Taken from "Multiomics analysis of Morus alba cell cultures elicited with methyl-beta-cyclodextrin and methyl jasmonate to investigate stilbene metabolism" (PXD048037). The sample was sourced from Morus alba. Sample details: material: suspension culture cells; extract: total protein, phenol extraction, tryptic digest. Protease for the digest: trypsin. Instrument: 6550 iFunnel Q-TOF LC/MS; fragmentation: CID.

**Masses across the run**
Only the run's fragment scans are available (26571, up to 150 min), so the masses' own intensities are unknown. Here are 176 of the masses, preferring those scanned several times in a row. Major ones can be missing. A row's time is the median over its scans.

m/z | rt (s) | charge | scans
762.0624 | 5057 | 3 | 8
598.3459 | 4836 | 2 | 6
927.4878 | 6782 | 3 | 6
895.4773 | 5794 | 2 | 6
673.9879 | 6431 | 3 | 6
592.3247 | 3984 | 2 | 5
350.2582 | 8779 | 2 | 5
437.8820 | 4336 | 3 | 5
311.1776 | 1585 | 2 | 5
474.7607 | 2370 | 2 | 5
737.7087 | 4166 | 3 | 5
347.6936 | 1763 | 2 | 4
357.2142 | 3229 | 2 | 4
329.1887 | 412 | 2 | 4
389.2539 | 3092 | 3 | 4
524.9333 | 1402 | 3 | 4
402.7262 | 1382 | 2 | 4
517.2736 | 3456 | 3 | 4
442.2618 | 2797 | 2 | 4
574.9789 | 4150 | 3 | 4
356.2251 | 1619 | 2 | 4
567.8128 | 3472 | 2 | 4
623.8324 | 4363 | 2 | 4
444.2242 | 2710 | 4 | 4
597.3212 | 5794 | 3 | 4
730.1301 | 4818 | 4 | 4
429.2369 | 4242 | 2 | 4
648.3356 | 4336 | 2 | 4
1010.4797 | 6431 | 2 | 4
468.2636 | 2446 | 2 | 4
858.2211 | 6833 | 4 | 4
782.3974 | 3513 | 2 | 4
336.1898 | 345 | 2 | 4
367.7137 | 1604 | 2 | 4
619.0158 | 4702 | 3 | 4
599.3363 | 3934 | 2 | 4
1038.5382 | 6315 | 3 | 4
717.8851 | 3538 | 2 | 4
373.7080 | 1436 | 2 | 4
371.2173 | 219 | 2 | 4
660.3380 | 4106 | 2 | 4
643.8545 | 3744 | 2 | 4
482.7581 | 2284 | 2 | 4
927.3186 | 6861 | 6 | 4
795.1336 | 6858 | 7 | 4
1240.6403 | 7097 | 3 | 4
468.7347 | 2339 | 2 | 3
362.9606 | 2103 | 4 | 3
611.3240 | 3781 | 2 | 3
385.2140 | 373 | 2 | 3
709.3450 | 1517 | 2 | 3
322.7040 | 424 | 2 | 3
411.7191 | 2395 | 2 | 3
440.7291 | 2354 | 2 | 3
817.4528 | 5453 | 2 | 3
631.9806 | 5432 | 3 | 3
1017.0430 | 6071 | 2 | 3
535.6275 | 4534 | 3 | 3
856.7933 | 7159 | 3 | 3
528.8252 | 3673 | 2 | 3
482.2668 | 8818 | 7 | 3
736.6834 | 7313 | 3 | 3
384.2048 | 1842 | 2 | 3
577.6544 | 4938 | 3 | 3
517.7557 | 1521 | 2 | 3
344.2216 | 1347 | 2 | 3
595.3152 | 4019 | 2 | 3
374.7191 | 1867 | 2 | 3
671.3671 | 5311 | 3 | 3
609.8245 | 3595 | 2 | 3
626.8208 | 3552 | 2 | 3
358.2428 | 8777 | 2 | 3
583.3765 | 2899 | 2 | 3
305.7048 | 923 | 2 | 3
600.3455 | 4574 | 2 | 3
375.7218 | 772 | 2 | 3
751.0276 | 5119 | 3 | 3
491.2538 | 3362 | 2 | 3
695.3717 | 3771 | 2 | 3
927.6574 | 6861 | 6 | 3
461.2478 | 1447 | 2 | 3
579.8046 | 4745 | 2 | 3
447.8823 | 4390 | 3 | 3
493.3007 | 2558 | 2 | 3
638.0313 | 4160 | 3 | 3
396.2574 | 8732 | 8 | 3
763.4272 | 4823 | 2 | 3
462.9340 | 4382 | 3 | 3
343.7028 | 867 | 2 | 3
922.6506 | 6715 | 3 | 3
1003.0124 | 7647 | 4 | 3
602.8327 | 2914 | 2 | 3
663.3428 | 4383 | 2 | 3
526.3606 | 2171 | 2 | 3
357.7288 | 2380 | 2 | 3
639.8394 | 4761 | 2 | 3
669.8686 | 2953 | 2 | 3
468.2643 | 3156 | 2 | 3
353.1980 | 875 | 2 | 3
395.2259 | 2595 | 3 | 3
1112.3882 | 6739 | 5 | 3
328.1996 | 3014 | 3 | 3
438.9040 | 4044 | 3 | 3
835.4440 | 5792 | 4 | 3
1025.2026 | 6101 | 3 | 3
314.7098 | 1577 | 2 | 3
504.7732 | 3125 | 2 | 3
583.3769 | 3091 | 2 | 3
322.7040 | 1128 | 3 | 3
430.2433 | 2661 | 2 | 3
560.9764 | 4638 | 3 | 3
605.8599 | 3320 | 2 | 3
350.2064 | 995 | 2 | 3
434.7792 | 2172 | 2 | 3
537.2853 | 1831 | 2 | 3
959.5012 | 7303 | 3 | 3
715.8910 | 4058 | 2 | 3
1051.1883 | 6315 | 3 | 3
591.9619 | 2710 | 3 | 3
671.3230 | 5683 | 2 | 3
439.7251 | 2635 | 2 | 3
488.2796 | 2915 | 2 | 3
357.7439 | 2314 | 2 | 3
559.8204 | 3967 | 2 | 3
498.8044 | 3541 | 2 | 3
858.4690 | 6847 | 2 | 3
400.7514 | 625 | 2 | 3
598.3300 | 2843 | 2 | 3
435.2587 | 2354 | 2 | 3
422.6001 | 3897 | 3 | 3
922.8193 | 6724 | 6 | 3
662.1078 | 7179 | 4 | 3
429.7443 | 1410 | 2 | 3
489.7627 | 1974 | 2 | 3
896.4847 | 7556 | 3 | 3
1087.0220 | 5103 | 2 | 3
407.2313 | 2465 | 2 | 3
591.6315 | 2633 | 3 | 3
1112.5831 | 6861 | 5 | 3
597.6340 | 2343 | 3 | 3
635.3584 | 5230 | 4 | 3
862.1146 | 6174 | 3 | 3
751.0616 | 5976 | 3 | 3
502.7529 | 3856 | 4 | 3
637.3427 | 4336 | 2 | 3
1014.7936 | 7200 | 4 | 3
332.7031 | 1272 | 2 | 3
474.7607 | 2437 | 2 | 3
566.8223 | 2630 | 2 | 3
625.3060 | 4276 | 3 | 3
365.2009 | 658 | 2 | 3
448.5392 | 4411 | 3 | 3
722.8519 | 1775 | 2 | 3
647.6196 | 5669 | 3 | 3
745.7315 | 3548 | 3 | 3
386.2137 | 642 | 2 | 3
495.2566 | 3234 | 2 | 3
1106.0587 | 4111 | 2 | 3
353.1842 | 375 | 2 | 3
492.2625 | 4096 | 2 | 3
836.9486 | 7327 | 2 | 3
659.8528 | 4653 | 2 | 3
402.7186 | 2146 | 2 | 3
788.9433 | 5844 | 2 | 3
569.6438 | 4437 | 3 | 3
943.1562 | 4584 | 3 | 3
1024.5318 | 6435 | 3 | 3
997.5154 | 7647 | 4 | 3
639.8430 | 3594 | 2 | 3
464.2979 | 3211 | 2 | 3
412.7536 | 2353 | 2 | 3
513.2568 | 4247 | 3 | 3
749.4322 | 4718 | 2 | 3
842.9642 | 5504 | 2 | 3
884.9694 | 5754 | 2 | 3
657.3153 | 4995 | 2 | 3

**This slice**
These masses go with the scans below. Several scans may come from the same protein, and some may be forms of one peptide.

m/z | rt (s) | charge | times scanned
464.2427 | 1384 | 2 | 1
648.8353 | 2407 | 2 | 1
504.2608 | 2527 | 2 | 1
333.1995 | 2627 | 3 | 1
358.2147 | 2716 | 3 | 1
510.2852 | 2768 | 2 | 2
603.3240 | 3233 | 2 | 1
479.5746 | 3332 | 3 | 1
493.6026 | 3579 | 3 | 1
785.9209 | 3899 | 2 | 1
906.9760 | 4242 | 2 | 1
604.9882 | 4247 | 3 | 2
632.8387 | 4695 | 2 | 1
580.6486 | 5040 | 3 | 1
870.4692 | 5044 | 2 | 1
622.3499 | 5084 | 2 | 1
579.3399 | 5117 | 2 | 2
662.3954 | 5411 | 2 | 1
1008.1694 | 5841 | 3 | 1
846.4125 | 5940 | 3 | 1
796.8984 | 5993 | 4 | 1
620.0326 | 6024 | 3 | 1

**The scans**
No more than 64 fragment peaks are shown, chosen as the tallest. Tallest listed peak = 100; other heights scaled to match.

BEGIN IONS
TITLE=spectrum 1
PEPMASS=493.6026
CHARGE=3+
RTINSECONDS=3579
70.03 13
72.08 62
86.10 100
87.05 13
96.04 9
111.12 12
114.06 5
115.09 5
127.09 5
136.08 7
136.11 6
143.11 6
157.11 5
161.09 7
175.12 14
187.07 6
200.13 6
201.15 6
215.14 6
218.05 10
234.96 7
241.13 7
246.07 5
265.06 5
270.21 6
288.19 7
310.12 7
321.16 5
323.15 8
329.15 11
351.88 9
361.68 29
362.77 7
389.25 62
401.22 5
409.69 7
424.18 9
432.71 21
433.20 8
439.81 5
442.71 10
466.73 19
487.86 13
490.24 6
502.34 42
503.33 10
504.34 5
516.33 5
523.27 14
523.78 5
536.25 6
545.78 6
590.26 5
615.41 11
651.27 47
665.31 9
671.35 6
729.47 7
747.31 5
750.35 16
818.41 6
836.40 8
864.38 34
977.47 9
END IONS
Best hit: TRYDDVNLITIR, very strong
From: Isocitrate dehydrogenase [NAD] catalytic subunit 5 (L484_024368, W9SLH0, Morus notabilis)
Annotated peaks: 389.25 is y3, 502.34 is y4, 615.41 is y5, 729.47 is y6, 536.25 is b4, 651.27 is b5, 750.35 is b6, 864.38 is b7, 977.47 is b8, 545.78 is b9^2, 157.11 is y1-18, 241.13 is b2-17, 424.18 is b7-17^2, 72.08 is imm V, 86.10 is imm L/I, 87.05 is imm N

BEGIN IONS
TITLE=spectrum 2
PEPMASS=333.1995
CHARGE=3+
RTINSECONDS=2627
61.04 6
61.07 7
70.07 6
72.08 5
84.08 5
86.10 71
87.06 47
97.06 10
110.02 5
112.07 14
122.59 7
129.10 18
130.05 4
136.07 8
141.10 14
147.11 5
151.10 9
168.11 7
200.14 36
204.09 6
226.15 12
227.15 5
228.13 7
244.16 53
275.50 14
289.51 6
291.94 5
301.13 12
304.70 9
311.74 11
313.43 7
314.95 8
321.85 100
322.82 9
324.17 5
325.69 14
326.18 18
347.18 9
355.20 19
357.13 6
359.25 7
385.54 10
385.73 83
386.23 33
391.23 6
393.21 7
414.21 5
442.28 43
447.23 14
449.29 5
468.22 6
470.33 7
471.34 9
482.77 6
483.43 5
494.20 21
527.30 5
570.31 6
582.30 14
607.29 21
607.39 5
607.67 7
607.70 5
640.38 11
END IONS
Best hit: NLYHIIPK, very strong
From: a variant or close relative of NADP-dependent alkenal double bond reductase P2 (L484_020362, W9S476, Morus notabilis)
Annotated peaks: 147.11 is y1, 244.16 is y2, 470.33 is y4, 607.39 is y5, 385.73 is y6^2, 442.28 is y7^2, 129.10 is y1-18, 226.15 is y2-18, 227.15 is y4-17^2, 87.06 is a1, 200.14 is a2, 70.07 is imm P, 86.10 is imm L/I, 136.07 is imm Y

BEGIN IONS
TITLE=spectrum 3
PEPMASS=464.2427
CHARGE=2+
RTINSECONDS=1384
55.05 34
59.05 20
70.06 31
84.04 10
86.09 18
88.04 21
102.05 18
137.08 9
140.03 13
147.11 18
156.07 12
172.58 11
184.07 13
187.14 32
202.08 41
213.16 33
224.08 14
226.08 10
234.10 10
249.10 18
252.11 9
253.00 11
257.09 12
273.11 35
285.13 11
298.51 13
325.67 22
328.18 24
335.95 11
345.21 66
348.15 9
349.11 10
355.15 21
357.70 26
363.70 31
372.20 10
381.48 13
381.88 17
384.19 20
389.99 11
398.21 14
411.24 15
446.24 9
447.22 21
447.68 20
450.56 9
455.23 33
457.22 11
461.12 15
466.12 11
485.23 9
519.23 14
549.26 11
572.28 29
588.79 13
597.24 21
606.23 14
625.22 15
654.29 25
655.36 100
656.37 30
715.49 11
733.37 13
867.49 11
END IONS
Best hit: NSAPFHVR, strong
From: Ras GTPase-activating protein-binding protein 1 (L484_026432, W9QNW9, Morus notabilis)
Annotated peaks: 411.24 is y3, 655.36 is y5, 328.18 is y5^2, 363.70 is y6^2, 202.08 is b2, 273.11 is b3, 654.29 is b6, 398.21 is y7-18^2, 184.07 is b2-18, 455.23 is parent-18^2, 70.06 is imm P

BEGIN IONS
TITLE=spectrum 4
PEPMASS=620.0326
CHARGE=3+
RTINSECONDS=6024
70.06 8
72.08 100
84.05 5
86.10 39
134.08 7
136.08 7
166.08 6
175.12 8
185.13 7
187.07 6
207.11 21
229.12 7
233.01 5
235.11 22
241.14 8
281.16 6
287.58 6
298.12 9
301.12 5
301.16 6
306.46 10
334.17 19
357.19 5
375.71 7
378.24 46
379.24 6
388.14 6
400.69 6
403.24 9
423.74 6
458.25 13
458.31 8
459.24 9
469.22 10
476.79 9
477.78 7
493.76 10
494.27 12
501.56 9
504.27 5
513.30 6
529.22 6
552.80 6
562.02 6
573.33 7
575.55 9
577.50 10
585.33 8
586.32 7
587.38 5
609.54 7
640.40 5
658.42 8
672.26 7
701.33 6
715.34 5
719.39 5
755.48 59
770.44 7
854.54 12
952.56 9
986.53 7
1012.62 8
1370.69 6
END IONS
Best hit: YAVVSAIAASAVPSLVLAR, strong
From: 60S ribosomal protein L4 (L484_003849, W9S2S7, Morus notabilis)
Annotated peaks: 175.12 is y1, 458.31 is y4, 658.42 is y6, 755.48 is y7, 378.24 is y7^2, 854.54 is y8, 1012.62 is y10, 235.11 is b2, 334.17 is b3, 986.53 is b11-18, 207.11 is a2, 185.13 is int AI, 70.06 is imm P, 72.08 is imm V, 86.10 is imm L/I, 136.08 is imm Y

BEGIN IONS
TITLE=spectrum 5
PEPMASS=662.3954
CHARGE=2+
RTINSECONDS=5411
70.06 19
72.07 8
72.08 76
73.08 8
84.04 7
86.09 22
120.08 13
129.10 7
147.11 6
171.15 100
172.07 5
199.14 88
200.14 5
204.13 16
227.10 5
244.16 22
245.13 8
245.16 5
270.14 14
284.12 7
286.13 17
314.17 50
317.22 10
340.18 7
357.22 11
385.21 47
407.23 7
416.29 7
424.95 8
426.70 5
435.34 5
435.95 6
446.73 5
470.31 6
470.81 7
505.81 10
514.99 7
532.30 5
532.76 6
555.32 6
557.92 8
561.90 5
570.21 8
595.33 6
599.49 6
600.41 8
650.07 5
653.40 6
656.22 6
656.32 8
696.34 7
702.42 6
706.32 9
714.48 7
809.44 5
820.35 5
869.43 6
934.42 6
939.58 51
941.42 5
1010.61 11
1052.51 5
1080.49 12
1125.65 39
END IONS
Best hit: VVDAPEILAVIGK, very strong
From: 26S proteasome regulatory subunit RPN7 (L484_006921, W9RQY4, Morus notabilis)
Annotated peaks: 204.13 is y2, 317.22 is y3, 416.29 is y4, 600.41 is y6, 939.58 is y9, 470.31 is y9^2, 1010.61 is y10, 505.81 is y10^2, 1125.65 is y11, 199.14 is b2, 314.17 is b3, 385.21 is b4, 129.10 is y1-18, 171.15 is a2, 653.40 is parent-18^2, 284.12 is int DAP, 70.06 is imm P, 72.08 is imm V, 86.09 is imm L/I, 73.08 is imm V iso1

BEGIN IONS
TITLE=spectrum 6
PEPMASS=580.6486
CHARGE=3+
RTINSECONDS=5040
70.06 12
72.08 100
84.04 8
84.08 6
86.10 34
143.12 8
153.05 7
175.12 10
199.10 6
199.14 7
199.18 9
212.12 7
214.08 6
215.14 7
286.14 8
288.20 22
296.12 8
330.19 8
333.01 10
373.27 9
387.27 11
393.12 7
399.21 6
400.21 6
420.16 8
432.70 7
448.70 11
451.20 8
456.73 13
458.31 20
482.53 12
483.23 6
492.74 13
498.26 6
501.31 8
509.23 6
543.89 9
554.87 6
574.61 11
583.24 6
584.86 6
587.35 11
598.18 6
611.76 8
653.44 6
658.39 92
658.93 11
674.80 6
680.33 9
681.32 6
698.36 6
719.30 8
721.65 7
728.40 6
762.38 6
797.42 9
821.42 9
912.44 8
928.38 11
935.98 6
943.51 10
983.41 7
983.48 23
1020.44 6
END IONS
Best hit: VVGQDQAVDAVAEAVLR, very strong
From: Chaperone protein (L484_004713, W9RSC3, Morus notabilis)
Annotated peaks: 175.12 is y1, 288.20 is y2, 387.27 is y3, 458.31 is y4, 587.35 is y5, 658.39 is y6, 943.51 is y9, 199.14 is b2, 797.42 is b8, 912.44 is b9, 983.48 is b10, 680.33 is b7-18, 681.32 is b7-17, 286.14 is int AVD, 72.08 is imm V, 84.04 is imm E-18, 86.10 is imm L/I

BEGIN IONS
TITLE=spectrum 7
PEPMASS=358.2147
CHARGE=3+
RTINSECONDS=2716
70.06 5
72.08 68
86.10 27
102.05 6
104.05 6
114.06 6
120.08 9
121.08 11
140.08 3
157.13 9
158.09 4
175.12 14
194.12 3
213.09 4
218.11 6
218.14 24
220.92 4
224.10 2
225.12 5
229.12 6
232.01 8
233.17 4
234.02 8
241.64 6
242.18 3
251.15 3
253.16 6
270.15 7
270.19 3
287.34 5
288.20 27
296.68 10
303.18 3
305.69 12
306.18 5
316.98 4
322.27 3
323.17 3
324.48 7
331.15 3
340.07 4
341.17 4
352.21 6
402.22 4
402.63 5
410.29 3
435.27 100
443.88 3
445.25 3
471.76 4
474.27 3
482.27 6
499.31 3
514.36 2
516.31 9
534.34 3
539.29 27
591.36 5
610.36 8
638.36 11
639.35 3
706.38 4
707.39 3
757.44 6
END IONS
Best hit: IRPDGVFIR, very strong
From: Putative G3BP-like protein (L484_015869, W9QZK7, Morus notabilis)
Annotated peaks: 175.12 is y1, 288.20 is y2, 435.27 is y3, 218.14 is y3^2, 534.34 is y4, 591.36 is y5, 706.38 is y6, 402.22 is y7^2, 270.19 is b2, 482.27 is b4, 241.64 is b4^2, 539.29 is b5, 270.15 is b5^2, 638.36 is b6, 158.09 is y1-17, 471.76 is y8-17^2, 253.16 is b2-17, 352.21 is parent-18^3, 213.09 is int PD, 70.06 is imm P, 72.08 is imm V, 86.10 is imm L/I, 120.08 is imm F

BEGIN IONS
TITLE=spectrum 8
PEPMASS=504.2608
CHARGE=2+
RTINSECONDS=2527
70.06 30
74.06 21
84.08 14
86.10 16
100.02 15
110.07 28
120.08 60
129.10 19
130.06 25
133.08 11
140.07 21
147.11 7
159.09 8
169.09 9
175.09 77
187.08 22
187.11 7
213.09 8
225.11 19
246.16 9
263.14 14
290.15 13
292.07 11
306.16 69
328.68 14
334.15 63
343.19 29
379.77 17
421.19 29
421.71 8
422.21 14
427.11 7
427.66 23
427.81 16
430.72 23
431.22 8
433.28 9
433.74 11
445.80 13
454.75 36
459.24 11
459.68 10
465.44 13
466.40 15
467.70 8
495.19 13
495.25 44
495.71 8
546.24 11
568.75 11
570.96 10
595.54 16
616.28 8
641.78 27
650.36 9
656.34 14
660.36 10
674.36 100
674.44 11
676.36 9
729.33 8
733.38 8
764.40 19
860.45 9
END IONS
Best hit: FWSGGNIAR, strong
From: protein-L-isoaspartate(D-aspartate) O-methyltransferase (L484_018948, W9RSM5, Morus notabilis)
Annotated peaks: 246.16 is y2, 674.36 is y7, 860.45 is y8, 430.72 is y8^2, 334.15 is b2, 421.19 is b3, 656.34 is y7-18, 328.68 is y7-18^2, 422.21 is y8-17^2, 306.16 is a2, 495.25 is parent-18^2, 86.10 is imm L/I, 120.08 is imm F, 159.09 is imm W

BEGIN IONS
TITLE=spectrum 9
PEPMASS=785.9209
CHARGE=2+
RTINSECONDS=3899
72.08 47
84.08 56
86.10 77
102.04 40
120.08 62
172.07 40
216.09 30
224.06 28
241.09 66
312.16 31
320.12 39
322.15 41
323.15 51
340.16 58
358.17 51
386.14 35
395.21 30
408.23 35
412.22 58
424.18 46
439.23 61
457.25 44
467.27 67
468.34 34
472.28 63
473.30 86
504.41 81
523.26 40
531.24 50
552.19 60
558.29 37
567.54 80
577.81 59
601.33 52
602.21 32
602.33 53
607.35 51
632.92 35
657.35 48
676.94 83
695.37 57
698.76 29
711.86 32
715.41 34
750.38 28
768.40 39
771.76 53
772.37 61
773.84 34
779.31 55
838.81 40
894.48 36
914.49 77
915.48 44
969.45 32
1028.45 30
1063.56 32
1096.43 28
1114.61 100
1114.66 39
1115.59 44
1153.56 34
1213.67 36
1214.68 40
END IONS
Best hit: GNSVVTVEALEPVRT, very strong
From: Small nuclear ribonucleoprotein G (L484_019147, W9RGQ3, Morus notabilis)
Annotated peaks: 472.28 is y4, 601.33 is y5, 914.49 is y8, 1114.61 is y10, 1213.67 is y11, 607.35 is y11^2, 172.07 is b2, 358.17 is b4, 457.25 is b5, 558.29 is b6, 657.35 is b7, 340.16 is b4-18, 439.23 is b5-18, 768.40 is b8-18, 72.08 is imm V, 86.10 is imm L/I, 1214.68 is y11 iso1

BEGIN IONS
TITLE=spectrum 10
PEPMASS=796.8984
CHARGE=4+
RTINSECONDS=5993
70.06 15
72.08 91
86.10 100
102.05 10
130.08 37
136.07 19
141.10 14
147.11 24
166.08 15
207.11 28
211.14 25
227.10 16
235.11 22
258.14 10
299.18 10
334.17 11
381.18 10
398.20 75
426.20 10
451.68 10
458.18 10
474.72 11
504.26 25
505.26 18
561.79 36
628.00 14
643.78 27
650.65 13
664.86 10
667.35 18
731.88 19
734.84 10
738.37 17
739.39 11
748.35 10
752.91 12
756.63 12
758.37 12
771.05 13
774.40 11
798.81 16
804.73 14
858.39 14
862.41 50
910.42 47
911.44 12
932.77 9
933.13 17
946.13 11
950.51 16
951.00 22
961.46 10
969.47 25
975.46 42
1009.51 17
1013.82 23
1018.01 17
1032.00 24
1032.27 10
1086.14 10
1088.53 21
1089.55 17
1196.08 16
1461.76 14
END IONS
Best hit: no confident match

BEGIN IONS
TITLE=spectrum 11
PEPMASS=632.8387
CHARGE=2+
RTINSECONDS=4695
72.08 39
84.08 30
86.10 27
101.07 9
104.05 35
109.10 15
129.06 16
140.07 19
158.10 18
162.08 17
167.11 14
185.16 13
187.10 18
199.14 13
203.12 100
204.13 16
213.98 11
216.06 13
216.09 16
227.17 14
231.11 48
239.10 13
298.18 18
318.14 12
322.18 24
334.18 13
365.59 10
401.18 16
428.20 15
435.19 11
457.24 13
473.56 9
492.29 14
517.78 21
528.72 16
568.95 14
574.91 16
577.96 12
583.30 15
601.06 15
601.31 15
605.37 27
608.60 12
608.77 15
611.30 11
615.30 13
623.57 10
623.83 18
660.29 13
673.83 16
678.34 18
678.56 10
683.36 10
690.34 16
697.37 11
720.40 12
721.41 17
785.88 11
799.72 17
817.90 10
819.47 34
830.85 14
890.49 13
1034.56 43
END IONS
Best hit: not identified

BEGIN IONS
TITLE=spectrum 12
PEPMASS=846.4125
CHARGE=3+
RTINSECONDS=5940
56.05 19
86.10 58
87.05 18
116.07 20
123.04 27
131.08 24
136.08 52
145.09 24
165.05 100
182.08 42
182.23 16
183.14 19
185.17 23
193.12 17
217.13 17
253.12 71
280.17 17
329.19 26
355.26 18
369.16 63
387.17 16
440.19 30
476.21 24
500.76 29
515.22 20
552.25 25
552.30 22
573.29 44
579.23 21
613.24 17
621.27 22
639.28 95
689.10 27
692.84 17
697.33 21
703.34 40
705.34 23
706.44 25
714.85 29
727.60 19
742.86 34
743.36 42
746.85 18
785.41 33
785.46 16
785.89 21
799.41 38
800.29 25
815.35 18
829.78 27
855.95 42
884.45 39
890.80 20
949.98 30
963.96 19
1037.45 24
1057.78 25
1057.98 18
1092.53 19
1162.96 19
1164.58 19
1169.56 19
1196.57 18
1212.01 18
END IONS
Best hit: IHHTDVPLSYYTGILGMPGMTAY, strong
From: NADP-dependent alkenal double bond reductase P2 (L484_020362, W9S476, Morus notabilis)
Annotated peaks: 182.08 is y1, 253.12 is y2, 639.28 is y6, 703.34 is b6, 500.76 is b9^2, 742.86 is b13^2, 799.41 is b14^2, 855.95 is b15^2, 884.45 is b16^2, 949.98 is b17^2, 1092.53 is b20^2, 621.27 is y6-18, 573.29 is b10-18^2, 705.34 is b12-18^2, 1169.56 is b22-18^2, 387.17 is int PGMT, 86.10 is imm L/I, 136.08 is imm Y, 743.36 is b13^2 iso1

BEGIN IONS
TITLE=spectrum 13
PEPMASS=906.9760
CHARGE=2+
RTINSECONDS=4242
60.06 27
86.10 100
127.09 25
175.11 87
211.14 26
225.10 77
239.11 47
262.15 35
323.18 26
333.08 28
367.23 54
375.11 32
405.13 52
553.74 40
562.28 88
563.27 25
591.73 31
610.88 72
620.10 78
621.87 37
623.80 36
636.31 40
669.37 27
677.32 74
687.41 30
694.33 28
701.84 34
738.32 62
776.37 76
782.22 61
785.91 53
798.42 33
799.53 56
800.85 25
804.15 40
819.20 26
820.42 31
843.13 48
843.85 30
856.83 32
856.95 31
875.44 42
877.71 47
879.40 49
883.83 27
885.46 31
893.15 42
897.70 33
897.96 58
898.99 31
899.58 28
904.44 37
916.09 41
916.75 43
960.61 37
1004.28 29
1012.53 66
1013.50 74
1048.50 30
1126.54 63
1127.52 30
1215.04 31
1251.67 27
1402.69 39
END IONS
Best hit: TPLVYLNHVVDGC(+57.02)VAR, strong
From: Cysteine synthase (L484_006184, W9QVD8, Morus notabilis)
Annotated peaks: 562.28 is y5, 776.37 is y7, 875.44 is y8, 1126.54 is y10, 1402.69 is y12, 701.84 is y12^2, 687.41 is b6, 1251.67 is b11, 897.96 is parent-18^2, 86.10 is imm L/I

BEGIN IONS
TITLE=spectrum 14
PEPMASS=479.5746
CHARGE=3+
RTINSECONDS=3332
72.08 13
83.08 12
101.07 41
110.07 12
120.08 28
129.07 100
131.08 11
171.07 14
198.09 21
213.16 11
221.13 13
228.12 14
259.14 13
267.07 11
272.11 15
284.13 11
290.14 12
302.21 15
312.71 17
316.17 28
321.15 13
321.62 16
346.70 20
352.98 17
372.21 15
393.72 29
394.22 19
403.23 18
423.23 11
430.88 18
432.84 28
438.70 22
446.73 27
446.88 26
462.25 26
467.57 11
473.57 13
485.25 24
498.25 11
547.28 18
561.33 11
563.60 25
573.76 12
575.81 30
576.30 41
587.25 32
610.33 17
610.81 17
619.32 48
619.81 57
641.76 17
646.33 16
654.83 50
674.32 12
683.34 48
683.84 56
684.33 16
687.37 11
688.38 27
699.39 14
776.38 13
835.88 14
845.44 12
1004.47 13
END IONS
Best hit: AGASGFTFHVEVSK, very strong
From: Ribulose-phosphate 3-epimerase (L484_017617, W9SGF0, Morus notabilis)
Annotated peaks: 462.25 is y4, 561.33 is y5, 845.44 is y7, 423.23 is y7^2, 547.28 is y9^2, 619.32 is y11^2, 654.83 is y12^2, 683.34 is y13^2, 129.07 is b2, 438.70 is b9^2, 610.81 is y11-17^2, 646.33 is y12-17^2, 101.07 is a2, 473.57 is parent-18^3, 485.25 is int TFHV, 72.08 is imm V, 110.07 is imm H, 120.08 is imm F, 619.81 is y11^2 iso1, 683.84 is y13^2 iso1

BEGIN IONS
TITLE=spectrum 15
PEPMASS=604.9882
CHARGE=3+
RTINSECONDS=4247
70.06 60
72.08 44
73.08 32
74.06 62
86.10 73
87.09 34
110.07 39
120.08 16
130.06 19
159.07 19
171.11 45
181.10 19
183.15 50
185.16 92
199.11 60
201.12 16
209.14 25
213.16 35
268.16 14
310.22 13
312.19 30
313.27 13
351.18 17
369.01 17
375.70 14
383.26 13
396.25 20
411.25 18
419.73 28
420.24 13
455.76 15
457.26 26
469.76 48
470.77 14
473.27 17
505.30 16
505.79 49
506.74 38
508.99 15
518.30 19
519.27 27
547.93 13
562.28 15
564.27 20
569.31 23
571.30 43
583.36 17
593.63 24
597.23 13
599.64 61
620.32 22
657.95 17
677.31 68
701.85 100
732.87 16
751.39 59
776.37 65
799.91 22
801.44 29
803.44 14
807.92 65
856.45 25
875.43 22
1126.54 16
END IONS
The same neutral mass as scan 13, at another charge and at about the same time. Shared peaks include that scan's y5, y7, y8, y10 and y12^2.
Best hit: TPLVYLNHVVDGC(+57.02)VAR, very strong
From: Cysteine synthase (L484_006184, W9QVD8, Morus notabilis)
Annotated peaks: 562.28 is y5, 677.31 is y6, 776.37 is y7, 875.43 is y8, 1126.54 is y10, 620.32 is y11^2, 701.85 is y12^2, 751.39 is y13^2, 807.92 is y14^2, 856.45 is y15^2, 571.30 is y15^3, 199.11 is b2, 312.19 is b3, 411.25 is b4, 801.44 is b7, 469.76 is b8^2, 181.10 is b2-18, 171.11 is a2, 213.16 is int LV, 70.06 is imm P, 72.08 is imm V, 86.10 is imm L/I, 110.07 is imm H

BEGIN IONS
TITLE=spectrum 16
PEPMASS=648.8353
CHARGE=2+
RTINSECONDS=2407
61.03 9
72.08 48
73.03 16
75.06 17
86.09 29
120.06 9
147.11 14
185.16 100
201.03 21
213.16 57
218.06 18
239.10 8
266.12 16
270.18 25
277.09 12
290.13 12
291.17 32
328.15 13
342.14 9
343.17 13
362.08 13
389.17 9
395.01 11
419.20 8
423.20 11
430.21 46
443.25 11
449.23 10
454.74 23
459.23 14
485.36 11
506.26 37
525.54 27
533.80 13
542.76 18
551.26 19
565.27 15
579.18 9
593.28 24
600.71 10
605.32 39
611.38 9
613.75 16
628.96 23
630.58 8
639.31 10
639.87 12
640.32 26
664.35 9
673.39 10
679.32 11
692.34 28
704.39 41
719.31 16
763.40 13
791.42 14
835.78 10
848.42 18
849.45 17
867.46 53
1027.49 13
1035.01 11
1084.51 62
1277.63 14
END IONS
Best hit: LVGC(+57.02)YVVGSAGSK, very strong
From: a variant or close relative of NADP-dependent alkenal double bond reductase P2 (L484_020362, W9S476, Morus notabilis)
Annotated peaks: 147.11 is y1, 291.17 is y3, 449.23 is y5, 506.26 is y6, 605.32 is y7, 704.39 is y8, 867.46 is y9, 1027.49 is y10, 1084.51 is y11, 542.76 is y11^2, 213.16 is b2, 270.18 is b3, 430.21 is b4, 593.28 is b5, 692.34 is b6, 791.42 is b7, 848.42 is b8, 849.45 is y9-18, 185.16 is a2, 664.35 is a6, 640.32 is parent-17^2, 218.06 is int GC(+57.02), 72.08 is imm V, 86.09 is imm L/I

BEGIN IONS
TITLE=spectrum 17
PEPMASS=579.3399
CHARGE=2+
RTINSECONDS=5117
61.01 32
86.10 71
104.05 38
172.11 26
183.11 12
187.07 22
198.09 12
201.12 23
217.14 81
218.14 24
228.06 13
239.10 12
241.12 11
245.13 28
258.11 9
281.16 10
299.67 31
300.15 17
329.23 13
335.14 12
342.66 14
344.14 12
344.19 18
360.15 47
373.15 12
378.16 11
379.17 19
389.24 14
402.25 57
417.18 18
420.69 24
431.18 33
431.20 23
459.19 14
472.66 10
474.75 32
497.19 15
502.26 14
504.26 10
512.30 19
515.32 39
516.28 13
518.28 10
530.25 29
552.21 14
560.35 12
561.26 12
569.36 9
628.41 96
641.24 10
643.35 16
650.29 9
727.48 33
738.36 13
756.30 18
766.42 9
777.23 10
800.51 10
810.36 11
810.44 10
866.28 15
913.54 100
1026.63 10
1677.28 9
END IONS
Best hit: MLDAVLLNLR, very strong
From: NADP-dependent alkenal double bond reductase P2 (L484_020362, W9S476, Morus notabilis)
Annotated peaks: 402.25 is y3, 515.32 is y4, 628.41 is y5, 727.48 is y6, 913.54 is y8, 1026.63 is y9, 245.13 is b2, 360.15 is b3, 431.20 is b4, 643.35 is b6, 217.14 is a2, 187.07 is int DA, 86.10 is imm L/I, 104.05 is imm M, 218.14 is a2 iso1

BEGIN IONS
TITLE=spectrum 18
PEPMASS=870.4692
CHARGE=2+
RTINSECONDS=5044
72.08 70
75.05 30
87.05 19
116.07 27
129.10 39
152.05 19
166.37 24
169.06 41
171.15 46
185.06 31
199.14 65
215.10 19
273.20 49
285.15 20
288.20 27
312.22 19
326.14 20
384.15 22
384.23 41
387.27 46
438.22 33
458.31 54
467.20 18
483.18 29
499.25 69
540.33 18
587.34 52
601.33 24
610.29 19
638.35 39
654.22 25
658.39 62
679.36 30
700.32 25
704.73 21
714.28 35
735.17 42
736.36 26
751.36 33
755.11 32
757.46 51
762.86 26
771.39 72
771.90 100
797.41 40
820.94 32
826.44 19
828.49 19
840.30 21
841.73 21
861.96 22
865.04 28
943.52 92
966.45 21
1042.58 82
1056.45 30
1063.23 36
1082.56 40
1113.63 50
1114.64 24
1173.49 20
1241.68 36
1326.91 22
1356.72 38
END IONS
Same neutral mass as scan 6, at another charge and at about the same time. Recurring here: scan 6's b2, b8, y2, y3, y4, y5, y6 and y9.
Best hit: VVGQDQAVDAVAEAVLR, very strong
From: Chaperone protein (L484_004713, W9RSC3, Morus notabilis)
Annotated peaks: 288.20 is y2, 387.27 is y3, 458.31 is y4, 587.34 is y5, 658.39 is y6, 757.46 is y7, 828.49 is y8, 943.52 is y9, 1042.58 is y10, 1113.63 is y11, 1241.68 is y12, 1356.72 is y13, 771.39 is y15^2, 820.94 is y16^2, 199.14 is b2, 384.23 is b4, 499.25 is b5, 797.41 is b8, 1082.56 is b11, 610.29 is b6-17, 966.45 is b10-17, 171.15 is a2, 861.96 is parent-17^2, 72.08 is imm V, 771.90 is y15^2 iso1

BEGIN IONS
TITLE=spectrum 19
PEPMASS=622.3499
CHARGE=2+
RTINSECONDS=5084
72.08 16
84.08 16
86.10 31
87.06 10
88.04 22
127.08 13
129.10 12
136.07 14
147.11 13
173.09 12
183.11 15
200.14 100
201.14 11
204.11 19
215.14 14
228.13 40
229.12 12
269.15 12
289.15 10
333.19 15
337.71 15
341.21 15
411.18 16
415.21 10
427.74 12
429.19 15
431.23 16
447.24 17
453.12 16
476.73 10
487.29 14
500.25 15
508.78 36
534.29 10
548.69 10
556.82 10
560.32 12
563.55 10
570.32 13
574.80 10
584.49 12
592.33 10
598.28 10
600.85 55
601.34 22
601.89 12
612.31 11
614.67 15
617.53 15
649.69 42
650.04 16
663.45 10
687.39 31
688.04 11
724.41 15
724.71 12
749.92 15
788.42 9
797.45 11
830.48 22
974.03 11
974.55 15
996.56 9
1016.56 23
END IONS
Best hit: NIWK(+43.01)VINWK, strong
From: Superoxide dismutase (L484_011225, W9RUJ9, Morus notabilis)
Annotated peaks: 147.11 is y1, 333.19 is y2, 447.24 is y3, 560.32 is y4, 830.48 is y6, 1016.56 is y7, 508.78 is y7^2, 228.13 is b2, 797.45 is b6, 556.82 is y8-17^2, 87.06 is a1, 200.14 is a2, 72.08 is imm V, 84.08 is imm K-17, 86.10 is imm L/I

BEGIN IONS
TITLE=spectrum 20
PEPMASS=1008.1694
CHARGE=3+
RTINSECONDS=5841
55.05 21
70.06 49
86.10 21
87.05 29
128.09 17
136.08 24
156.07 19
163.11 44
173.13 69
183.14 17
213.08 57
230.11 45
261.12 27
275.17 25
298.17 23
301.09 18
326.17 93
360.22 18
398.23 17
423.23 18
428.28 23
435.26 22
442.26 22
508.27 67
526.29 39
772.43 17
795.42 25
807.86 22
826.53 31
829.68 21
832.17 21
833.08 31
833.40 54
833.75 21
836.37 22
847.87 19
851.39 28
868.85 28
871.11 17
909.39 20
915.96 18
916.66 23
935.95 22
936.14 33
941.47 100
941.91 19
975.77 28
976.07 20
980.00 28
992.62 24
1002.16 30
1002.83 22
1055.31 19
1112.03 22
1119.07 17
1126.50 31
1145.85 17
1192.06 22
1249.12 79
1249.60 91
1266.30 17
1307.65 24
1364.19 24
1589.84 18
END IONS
Best hit: no peptide assigned

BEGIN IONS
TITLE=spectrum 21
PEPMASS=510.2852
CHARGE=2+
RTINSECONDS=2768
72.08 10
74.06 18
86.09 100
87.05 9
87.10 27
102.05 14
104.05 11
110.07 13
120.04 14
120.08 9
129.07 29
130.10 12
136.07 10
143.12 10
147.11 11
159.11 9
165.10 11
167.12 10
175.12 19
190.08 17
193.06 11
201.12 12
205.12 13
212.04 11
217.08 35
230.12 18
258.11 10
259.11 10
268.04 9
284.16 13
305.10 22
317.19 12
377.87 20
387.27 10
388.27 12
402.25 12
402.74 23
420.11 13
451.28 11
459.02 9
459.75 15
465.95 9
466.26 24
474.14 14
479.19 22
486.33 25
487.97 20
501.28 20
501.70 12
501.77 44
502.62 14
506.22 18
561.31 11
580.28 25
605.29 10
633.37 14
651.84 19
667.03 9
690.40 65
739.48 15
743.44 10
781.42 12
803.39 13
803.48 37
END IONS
Best hit: TDIGM(+15.99)VVIR, very strong
From: Small nuclear ribonucleoprotein G (L484_019147, W9RGQ3, Morus notabilis)
Annotated peaks: 175.12 is y1, 387.27 is y3, 486.33 is y4, 633.37 is y5, 317.19 is y5^2, 690.40 is y6, 803.48 is y7, 459.75 is y8^2, 217.08 is b2, 739.48 is y7-64, 74.06 is a1, 501.28 is parent-18^2, 501.77 is parent-17^2, 72.08 is imm V, 86.09 is imm L/I, 104.05 is imm M

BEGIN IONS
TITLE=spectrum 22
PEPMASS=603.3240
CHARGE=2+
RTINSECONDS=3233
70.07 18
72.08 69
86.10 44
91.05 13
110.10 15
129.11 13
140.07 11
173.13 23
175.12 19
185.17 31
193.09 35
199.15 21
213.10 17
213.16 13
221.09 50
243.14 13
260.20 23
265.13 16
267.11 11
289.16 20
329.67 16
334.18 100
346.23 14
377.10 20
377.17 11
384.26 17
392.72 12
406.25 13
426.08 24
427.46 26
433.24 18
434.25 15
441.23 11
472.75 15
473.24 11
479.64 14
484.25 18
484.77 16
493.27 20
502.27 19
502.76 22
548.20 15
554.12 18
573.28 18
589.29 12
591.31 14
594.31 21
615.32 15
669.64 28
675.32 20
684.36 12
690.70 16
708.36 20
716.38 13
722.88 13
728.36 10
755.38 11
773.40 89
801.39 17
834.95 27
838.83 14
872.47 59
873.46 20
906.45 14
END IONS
Best hit: GYLVGTPEELK, very strong
From: 2-hydroxyacyl-CoA lyase (L484_027106, W9S901, Morus notabilis)
Annotated peaks: 260.20 is y2, 716.38 is y6, 773.40 is y7, 872.47 is y8, 493.27 is y9^2, 221.09 is b2, 334.18 is b3, 433.24 is b4, 591.31 is b6, 755.38 is y7-18, 484.77 is y9-17^2, 193.09 is a2, 594.31 is parent-18^2, 70.07 is imm P, 72.08 is imm V, 86.10 is imm L/I

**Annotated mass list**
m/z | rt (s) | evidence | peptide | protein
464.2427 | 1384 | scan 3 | NSAPFHVR | Ras GTPase-activating protein-binding protein 1 (W9QNW9)
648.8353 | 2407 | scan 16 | LVGC(+57.02)YVVGSAGSK | a variant or close relative of NADP-dependent alkenal double bond reductase P2 (W9S476)
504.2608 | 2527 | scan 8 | FWSGGNIAR | protein-L-isoaspartate(D-aspartate) O-methyltransferase (W9RSM5)
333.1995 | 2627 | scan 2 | NLYHIIPK | a variant or close relative of NADP-dependent alkenal double bond reductase P2 (W9S476)
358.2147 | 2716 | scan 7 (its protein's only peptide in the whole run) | IRPDGVFIR | Putative G3BP-like protein (W9QZK7) (rests on one peptide)
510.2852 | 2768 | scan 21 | TDIGM(+15.99)VVIR | Small nuclear ribonucleoprotein G (W9RGQ3)
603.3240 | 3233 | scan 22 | GYLVGTPEELK | 2-hydroxyacyl-CoA lyase (W9S901)
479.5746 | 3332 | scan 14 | AGASGFTFHVEVSK | Ribulose-phosphate 3-epimerase (W9SGF0)
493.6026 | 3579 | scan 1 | TRYDDVNLITIR | Isocitrate dehydrogenase [NAD] catalytic subunit 5 (W9SLH0)
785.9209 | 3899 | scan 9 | GNSVVTVEALEPVRT | Small nuclear ribonucleoprotein G (W9RGQ3)
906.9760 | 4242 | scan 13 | TPLVYLNHVVDGC(+57.02)VAR | Cysteine synthase (W9QVD8)
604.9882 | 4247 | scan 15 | TPLVYLNHVVDGC(+57.02)VAR | Cysteine synthase (W9QVD8)
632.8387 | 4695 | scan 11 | unassigned | -
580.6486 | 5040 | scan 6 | VVGQDQAVDAVAEAVLR | Chaperone protein (W9RSC3)
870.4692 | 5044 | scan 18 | VVGQDQAVDAVAEAVLR | Chaperone protein (W9RSC3)
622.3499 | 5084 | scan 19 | NIWK(+43.01)VINWK | Superoxide dismutase (W9RUJ9)
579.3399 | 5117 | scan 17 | MLDAVLLNLR | NADP-dependent alkenal double bond reductase P2 (W9S476)
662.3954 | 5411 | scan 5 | VVDAPEILAVIGK | 26S proteasome regulatory subunit RPN7 (W9RQY4)
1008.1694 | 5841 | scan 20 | unassigned | -
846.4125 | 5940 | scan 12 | IHHTDVPLSYYTGILGMPGMTAY | NADP-dependent alkenal double bond reductase P2 (W9S476)
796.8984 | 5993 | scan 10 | unassigned | -
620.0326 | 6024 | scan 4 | YAVVSAIAASAVPSLVLAR | 60S ribosomal protein L4 (W9S2S7)

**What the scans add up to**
- Scans 2, 12, 16 and 17: 4 peptides of NADP-dependent alkenal double bond reductase P2 (L484_020362, W9S476, Morus notabilis) or of its close relatives.
- Scans 9 and 21: 2 peptides of Small nuclear ribonucleoprotein G (L484_019147, W9RGQ3, Morus notabilis). These scans cover residues 55-78 of its 79 residues.